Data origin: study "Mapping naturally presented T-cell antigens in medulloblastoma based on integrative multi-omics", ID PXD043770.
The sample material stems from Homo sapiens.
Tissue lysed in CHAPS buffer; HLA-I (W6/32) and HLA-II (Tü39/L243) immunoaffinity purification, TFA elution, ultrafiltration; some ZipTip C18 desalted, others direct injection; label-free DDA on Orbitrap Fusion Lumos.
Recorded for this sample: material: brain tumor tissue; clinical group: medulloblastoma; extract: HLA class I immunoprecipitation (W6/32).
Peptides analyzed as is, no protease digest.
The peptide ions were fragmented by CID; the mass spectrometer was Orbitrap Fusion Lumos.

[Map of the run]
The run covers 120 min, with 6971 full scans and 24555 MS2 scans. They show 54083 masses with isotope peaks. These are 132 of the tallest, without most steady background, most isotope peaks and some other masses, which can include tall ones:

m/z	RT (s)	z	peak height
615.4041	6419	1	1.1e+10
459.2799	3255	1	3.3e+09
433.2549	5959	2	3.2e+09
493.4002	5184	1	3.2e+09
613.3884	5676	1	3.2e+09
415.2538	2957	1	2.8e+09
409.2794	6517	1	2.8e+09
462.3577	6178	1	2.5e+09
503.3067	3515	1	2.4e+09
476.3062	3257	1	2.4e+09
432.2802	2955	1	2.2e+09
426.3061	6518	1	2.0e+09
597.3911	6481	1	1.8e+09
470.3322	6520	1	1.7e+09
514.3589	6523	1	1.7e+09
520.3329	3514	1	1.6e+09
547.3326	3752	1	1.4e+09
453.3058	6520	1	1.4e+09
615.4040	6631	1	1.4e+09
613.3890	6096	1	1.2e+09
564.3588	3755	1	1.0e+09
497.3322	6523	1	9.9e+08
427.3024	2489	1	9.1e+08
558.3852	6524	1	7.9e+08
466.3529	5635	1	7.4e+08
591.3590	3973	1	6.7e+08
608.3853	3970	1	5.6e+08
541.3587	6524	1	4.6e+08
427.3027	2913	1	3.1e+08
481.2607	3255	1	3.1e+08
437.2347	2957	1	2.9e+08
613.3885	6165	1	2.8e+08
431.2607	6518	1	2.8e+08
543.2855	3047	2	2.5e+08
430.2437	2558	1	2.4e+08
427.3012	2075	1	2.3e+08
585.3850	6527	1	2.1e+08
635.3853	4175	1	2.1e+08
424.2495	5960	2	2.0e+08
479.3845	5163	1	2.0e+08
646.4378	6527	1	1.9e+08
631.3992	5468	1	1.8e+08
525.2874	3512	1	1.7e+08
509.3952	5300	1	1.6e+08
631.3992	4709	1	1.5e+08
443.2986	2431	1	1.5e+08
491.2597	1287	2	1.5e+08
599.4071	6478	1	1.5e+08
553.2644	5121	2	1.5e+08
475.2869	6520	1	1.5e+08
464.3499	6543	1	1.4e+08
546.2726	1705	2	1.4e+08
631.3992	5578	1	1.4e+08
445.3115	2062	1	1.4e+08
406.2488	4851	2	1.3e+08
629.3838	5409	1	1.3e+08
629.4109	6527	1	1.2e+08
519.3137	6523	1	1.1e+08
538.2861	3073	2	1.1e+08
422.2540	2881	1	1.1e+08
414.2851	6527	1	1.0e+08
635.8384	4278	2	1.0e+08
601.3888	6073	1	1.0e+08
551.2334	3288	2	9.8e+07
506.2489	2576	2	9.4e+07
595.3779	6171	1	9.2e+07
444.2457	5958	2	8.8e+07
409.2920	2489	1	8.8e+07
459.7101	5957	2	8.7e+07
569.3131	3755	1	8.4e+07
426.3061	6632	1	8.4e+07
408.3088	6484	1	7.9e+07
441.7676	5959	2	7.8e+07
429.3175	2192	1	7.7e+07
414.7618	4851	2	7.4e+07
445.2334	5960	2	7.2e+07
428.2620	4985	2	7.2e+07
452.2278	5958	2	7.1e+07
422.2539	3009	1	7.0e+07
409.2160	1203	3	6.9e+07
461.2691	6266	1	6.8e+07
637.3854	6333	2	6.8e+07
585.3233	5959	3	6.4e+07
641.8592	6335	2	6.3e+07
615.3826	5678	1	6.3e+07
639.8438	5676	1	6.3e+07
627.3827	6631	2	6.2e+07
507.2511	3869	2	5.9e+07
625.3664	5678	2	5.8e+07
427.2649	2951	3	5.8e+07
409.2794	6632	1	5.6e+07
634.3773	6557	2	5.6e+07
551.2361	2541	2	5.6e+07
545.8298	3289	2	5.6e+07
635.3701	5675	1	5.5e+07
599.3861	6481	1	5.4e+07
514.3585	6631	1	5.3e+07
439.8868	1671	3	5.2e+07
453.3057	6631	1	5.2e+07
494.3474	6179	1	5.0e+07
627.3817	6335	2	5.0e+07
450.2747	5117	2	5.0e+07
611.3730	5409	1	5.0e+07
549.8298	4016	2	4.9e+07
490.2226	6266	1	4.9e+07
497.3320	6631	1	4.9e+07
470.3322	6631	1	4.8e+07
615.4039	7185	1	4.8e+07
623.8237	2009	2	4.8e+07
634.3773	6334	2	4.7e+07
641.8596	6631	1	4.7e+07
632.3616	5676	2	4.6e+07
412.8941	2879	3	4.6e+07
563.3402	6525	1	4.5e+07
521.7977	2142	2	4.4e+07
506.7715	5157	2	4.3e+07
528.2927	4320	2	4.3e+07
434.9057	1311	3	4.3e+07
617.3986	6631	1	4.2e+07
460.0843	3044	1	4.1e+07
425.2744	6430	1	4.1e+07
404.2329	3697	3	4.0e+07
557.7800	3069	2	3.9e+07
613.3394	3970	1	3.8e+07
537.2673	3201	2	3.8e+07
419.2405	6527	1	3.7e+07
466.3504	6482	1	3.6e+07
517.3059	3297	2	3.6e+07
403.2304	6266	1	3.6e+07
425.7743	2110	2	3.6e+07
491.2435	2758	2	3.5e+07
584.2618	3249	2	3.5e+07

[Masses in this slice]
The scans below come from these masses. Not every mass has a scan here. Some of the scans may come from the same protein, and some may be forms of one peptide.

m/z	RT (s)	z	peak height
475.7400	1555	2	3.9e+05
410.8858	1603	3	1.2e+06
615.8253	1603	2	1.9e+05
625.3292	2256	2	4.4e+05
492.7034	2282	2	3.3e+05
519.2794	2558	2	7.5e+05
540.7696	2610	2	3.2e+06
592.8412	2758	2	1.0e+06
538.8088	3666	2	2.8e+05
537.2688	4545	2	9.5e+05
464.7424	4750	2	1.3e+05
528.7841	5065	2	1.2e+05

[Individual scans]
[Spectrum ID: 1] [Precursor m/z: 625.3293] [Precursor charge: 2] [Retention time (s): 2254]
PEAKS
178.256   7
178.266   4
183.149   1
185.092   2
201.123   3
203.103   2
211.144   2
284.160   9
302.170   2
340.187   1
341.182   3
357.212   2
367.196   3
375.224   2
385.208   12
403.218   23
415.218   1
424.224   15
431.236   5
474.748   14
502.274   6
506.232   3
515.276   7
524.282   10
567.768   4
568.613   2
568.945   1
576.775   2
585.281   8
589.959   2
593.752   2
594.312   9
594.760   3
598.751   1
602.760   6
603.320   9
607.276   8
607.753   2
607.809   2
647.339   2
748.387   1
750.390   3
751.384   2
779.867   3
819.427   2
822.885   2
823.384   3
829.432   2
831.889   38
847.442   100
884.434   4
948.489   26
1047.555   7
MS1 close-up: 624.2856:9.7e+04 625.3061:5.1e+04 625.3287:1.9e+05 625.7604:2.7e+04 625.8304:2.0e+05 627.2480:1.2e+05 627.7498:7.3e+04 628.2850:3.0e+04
Proposed peptide: TTVTPFTAQQR - 0.99
Assignments: 847.442 y7; 948.489 y8; 403.218 b4; 424.224 y7(2+); 474.748 y8(2+); 385.208 b4-H2O; 524.282 y9(2+); 284.160 b3-H2O; 603.320 y5; 515.276 y9-H2O(2+); 1047.555 y9; 502.274 y4; 431.236 y3; 750.390 y6; 201.123 internal TV; 375.224 a4; 203.103 b2; 819.427 b8; 185.092 b2-H2O; 829.432 y7-H2O; 647.339 b6; 302.170 b3; 415.218 y7-H2O(2+); 748.387 b7

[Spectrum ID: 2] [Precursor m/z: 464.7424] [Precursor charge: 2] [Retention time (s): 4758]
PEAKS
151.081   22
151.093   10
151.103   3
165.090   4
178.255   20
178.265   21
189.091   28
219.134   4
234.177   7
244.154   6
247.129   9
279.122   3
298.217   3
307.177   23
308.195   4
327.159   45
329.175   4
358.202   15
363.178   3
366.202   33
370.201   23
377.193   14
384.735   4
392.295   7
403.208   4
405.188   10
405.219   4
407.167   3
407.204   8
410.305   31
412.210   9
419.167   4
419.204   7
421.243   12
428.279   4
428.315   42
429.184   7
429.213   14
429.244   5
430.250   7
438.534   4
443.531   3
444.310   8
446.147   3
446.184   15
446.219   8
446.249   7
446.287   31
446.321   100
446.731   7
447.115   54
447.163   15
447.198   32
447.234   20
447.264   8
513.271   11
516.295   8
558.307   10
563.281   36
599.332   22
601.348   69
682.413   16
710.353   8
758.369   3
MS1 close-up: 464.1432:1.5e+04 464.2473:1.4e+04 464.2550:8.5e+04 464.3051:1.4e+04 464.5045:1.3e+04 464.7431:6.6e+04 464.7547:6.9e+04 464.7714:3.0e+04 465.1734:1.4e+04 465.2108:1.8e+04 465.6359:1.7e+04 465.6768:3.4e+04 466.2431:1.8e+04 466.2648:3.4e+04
Proposed peptide: AVSSAFFSL - 0.90
Assignments: 563.281 b6; 366.202 y3; 513.271 y4; 710.353 b7; 219.134 y2; 758.369 y7

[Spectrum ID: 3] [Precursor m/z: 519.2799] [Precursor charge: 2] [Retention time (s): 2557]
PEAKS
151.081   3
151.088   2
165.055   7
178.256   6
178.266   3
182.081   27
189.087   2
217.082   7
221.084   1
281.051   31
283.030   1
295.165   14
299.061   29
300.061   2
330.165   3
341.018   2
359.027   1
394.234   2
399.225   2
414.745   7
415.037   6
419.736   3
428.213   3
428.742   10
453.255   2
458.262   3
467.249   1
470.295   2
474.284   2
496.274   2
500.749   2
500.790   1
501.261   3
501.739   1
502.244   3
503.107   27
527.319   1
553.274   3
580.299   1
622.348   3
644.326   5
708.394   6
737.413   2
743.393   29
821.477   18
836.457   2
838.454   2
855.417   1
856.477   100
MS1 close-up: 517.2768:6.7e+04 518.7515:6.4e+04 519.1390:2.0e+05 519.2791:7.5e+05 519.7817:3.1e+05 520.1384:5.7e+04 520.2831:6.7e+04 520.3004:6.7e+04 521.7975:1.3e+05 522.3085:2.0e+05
Proposed peptide: SEIKGEVLY - 0.99
Assignments: 856.477 b8; 743.393 b7; 182.081 y1; 821.477 y7; 295.165 y2; 428.742 b8(2+); 217.082 b2; 708.394 y6; 644.326 b6; 419.736 b8-H2O(2+); 458.262 b4; 330.165 b3; 394.234 y3; 399.225 internal GEVL; 189.087 a2; 467.249 y8-NH3(2+); 580.299 y5

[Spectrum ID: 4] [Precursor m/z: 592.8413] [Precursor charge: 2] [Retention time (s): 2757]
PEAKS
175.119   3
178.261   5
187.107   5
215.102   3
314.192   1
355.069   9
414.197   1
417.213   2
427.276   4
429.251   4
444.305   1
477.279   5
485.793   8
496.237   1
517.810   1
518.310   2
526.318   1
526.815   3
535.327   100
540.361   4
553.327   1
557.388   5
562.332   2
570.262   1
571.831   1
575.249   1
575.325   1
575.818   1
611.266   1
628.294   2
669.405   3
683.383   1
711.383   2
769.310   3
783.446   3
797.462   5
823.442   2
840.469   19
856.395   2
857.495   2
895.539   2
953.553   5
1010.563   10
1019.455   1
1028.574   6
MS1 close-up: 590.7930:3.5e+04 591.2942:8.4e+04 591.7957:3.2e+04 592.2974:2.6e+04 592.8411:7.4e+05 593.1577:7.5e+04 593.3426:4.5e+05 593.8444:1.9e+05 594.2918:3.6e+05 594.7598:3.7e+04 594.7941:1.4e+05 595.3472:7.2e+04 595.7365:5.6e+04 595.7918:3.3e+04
Proposed peptide: DVIGNEILRR - 0.99
Assignments: 535.327 y9(2+); 840.469 y7-NH3; 1010.563 b9; 485.793 y8(2+); 557.388 y4; 187.107 a2; 477.279 y8-NH3(2+); 953.553 y8-NH3; 429.251 y7(2+); 427.276 y3-NH3; 540.361 y4-NH3; 526.815 y9-NH3(2+); 783.446 y6-NH3; 175.119 y1; 669.405 y5-NH3; 215.102 b2; 628.294 b6; 857.495 y7; 314.192 y2-NH3; 444.305 y3; 526.318 y9-H2O(2+); 414.197 internal IGNE; 611.266 b6-NH3

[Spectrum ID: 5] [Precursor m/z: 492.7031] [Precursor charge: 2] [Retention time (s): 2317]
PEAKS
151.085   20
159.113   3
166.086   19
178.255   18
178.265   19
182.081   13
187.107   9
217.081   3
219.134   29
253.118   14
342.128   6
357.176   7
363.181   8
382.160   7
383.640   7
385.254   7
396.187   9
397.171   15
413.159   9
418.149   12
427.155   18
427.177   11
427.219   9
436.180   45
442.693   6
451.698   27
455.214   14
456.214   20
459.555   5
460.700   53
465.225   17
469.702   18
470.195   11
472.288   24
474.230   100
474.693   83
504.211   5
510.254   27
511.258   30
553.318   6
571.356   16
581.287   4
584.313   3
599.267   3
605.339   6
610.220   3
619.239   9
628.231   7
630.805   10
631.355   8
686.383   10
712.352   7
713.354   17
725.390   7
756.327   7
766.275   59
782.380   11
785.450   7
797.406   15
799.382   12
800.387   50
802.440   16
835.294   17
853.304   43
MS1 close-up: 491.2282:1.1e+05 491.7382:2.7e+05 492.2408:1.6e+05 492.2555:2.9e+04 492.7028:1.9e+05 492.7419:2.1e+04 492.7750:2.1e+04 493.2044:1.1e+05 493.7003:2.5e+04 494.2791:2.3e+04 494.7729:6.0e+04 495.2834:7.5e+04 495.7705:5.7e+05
Proposed peptide: unidentified

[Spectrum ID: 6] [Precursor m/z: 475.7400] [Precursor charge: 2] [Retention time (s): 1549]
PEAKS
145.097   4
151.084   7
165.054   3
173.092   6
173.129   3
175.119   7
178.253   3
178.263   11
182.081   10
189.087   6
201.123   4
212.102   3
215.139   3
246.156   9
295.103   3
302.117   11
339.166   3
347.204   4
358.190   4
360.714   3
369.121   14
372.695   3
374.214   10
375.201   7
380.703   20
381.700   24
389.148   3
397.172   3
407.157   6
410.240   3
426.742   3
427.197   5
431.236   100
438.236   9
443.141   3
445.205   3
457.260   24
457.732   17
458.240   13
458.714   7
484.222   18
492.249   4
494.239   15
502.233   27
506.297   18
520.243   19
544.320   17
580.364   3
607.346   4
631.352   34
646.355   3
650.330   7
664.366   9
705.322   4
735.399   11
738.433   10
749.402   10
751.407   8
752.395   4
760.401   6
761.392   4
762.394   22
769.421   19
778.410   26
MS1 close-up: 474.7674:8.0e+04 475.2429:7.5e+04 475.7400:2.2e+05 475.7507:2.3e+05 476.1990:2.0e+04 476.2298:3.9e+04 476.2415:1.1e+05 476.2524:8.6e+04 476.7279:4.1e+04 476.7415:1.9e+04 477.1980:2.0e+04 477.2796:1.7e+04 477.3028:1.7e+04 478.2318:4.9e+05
Proposed peptide: STMSIGQAR - 0.99
Assignments: 431.236 y4; 631.352 y6; 502.233 b5-H2O; 381.700 y7(2+); 762.394 y7; 520.243 b5; 544.320 y5; 302.117 b3-H2O; 374.214 y3; 246.156 y2; 175.119 y1; 407.157 b4; 189.087 b2; 705.322 b7; 492.249 a5; 201.123 internal SI; 389.148 b4-H2O; 372.695 y7-H2O(2+); 173.129 internal SI-CO
Likely co-fragmented peptide: TANGTPKVY [z=2] - 173.092 b2; 182.081 y1; 445.205 b5; 506.297 y4; 607.346 y5; 664.366 y6; 769.421 b8; 778.410 y7

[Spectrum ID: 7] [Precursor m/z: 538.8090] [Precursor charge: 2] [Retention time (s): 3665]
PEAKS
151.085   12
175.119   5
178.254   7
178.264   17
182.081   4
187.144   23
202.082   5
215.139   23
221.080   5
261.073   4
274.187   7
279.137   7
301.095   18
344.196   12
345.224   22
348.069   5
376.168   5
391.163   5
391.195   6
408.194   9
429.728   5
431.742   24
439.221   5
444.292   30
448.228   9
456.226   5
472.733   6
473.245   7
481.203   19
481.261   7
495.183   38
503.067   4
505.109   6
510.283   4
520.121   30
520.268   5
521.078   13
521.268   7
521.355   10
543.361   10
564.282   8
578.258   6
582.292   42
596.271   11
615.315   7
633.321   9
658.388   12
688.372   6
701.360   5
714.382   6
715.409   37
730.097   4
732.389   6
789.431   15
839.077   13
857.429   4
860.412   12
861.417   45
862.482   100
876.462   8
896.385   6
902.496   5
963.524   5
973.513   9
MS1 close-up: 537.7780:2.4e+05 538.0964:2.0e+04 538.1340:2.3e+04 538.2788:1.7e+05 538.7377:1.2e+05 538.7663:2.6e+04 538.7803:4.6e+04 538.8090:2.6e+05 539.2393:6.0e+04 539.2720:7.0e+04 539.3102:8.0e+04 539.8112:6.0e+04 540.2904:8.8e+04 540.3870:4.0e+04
Proposed peptide: LTFGDVVAVR - 0.99
Assignments: 862.482 y8; 715.409 y7; 444.292 y4; 431.742 y8(2+); 215.139 b2; 187.144 a2; 345.224 y3; 658.388 y6; 344.196 b3-H2O; 543.361 y5; 633.321 b6; 274.187 y2; 615.315 b6-H2O; 732.389 b7; 714.382 b7-H2O; 175.119 y1; 963.524 y9; 902.496 b9

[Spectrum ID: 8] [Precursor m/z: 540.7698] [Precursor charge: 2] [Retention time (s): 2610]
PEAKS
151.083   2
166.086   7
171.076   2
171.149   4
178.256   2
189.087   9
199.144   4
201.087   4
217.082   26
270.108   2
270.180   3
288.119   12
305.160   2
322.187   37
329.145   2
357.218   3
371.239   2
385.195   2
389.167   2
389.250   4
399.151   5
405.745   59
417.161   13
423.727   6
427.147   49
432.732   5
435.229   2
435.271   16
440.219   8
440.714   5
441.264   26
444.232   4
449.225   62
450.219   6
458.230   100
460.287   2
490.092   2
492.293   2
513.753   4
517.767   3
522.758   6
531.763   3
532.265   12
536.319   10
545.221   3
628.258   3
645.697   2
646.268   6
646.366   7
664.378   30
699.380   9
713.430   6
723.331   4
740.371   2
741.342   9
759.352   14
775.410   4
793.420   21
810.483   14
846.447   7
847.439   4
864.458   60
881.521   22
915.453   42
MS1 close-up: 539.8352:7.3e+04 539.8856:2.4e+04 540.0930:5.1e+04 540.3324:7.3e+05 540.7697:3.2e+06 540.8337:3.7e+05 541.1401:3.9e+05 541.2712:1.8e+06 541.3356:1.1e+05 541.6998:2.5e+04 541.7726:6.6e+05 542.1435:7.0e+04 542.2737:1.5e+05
Proposed peptide: SEAEQTLRF - 0.99
Assignments: 458.230 b8(2+); 449.225 b8-H2O(2+); 864.458 y7; 915.453 b8; 322.187 y2; 664.378 y5; 217.082 b2; 793.420 y6; 435.271 y3; 759.352 b7; 417.161 b4; 288.119 b3; 536.319 y4; 741.342 b7-H2O; 189.087 a2; 646.366 y5-H2O; 846.447 y7-H2O; 166.086 y1; 646.268 b6; 423.727 y7-H2O(2+); 432.732 y7(2+); 399.151 b4-H2O; 201.087 internal EA; 775.410 y6-H2O; 628.258 b6-H2O; 545.221 b5; 531.763 prec-H2O(2+); 371.239 internal TLR; 270.108 b3-H2O; 305.160 y2-NH3; 329.145 internal AEQ; 389.167 a4

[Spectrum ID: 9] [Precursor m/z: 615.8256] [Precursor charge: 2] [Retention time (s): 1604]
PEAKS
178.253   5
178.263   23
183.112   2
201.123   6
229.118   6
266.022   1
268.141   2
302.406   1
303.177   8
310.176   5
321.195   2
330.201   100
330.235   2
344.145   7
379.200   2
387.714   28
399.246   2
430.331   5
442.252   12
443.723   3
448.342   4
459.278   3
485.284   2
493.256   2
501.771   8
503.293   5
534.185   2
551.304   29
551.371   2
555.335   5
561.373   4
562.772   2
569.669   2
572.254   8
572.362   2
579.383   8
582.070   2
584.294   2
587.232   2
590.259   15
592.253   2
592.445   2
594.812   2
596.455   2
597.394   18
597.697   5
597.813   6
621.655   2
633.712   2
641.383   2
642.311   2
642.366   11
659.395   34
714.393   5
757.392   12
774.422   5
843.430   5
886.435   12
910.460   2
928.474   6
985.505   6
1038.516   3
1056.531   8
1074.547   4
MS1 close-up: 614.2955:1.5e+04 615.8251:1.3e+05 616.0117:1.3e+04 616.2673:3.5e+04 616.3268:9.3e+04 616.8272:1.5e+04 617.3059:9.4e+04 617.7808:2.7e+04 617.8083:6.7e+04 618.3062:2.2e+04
Proposed peptide: EVVEDSLRQR - 0.99
Assignments: 330.201 y5(2+); 659.395 y5; 551.304 y9(2+); 387.714 y6(2+); 442.252 y3-NH3; 757.392 y6-NH3; 886.435 y7-NH3; 642.366 y5-NH3; 501.771 y8(2+); 303.177 y2; 1056.531 b9; 572.254 b5; 344.145 internal VED; 985.505 y8-NH3; 928.474 b8; 201.123 a2; 229.118 b2; 555.335 y4-NH3; 774.422 y6; 310.176 b3-H2O; 459.278 y3; 443.723 y7-NH3(2+); 1038.516 b9-H2O; 910.460 b8-H2O; 321.195 y5-H2O(2+); 379.200 y6-NH3(2+); 493.256 y8-NH3(2+); 485.284 internal SLRQ; 572.362 y4; 641.383 y5-H2O

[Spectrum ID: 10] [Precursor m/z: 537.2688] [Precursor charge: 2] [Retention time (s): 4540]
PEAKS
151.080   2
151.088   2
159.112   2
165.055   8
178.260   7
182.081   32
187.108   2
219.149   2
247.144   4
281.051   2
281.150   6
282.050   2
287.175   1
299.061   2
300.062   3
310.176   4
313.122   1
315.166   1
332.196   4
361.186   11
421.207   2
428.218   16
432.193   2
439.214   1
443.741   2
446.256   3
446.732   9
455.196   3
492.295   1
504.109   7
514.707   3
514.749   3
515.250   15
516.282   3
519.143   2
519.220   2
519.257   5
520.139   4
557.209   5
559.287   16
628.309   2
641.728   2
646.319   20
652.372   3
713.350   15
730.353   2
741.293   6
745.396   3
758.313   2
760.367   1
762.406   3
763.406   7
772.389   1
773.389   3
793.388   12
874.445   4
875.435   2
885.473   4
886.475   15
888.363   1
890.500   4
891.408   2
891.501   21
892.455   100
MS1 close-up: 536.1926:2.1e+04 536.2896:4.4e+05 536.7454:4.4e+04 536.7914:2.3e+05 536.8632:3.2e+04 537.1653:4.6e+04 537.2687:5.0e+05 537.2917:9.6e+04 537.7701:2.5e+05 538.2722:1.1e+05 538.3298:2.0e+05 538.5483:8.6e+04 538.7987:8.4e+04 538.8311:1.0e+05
Proposed peptide: FVNPTSFVY - 0.99
Assignments: 892.455 b8; 182.081 y1; 646.319 b6; 428.218 y3; 559.287 b5; 515.250 y4; 713.350 y6; 793.388 b7; 361.186 b3; 281.150 y2; 247.144 b2; 874.445 b8-H2O; 875.435 b8-NH3; 628.309 b6-H2O; 219.149 a2
Likely co-fragmented peptide: SVLDSFLKY [z=2] - 187.108 b2; 310.176 y2; 762.406 b7; 772.389 y6; 885.473 y7; 890.500 b8

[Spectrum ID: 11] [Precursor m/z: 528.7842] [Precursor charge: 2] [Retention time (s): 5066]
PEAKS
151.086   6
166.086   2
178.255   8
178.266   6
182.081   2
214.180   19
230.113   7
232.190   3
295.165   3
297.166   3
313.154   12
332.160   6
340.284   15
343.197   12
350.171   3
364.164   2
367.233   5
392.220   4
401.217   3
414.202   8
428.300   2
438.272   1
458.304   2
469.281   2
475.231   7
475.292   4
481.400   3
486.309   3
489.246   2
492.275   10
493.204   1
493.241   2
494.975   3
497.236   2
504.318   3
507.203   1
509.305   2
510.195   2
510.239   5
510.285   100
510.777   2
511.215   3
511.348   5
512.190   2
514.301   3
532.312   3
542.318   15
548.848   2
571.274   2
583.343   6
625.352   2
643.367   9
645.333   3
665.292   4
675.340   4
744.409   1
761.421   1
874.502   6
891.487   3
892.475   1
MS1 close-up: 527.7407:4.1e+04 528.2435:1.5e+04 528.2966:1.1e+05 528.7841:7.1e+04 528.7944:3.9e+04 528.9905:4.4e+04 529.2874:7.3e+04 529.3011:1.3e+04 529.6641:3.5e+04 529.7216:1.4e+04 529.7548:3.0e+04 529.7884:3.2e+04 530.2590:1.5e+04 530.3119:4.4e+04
Proposed peptide: IETVVTTFF - 0.90
Assignments: 542.318 b5; 313.154 y2; 643.367 b6; 414.202 y3; 891.487 b8; 497.236 y4-H2O; 625.352 b6-H2O; 166.086 y1; 744.409 b7

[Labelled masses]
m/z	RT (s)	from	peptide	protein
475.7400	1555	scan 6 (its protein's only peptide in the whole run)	STMSIGQAR	GNG3 (rests on one peptide)
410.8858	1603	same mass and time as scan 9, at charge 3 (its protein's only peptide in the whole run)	EVVEDSLRQR	TMX4 (rests on one peptide)
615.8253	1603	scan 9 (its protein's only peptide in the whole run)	EVVEDSLRQR	TMX4 (rests on one peptide)
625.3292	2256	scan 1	TTVTPFTAQQR	MYBBP1A
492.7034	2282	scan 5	unknown	-
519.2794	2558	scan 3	SEIKGEVLY	OS9
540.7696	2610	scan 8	SEAEQTLRF	MACF1
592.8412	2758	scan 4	DVIGNEILRR	CLIP3
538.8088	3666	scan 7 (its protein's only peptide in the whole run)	LTFGDVVAVR	FABP7 (rests on one peptide)
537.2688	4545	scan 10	FVNPTSFVY	ITGA4
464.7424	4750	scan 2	AVSSAFFSL	MYBBP1A
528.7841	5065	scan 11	IETVVTTFF	S100A13

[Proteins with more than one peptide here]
- Scans 1 and 2: 2 peptides of Myb-binding protein 1A (MYBBP1A, Q9BQG0). These scans cover residues 512-520 and 560-570 of its 1328 residues.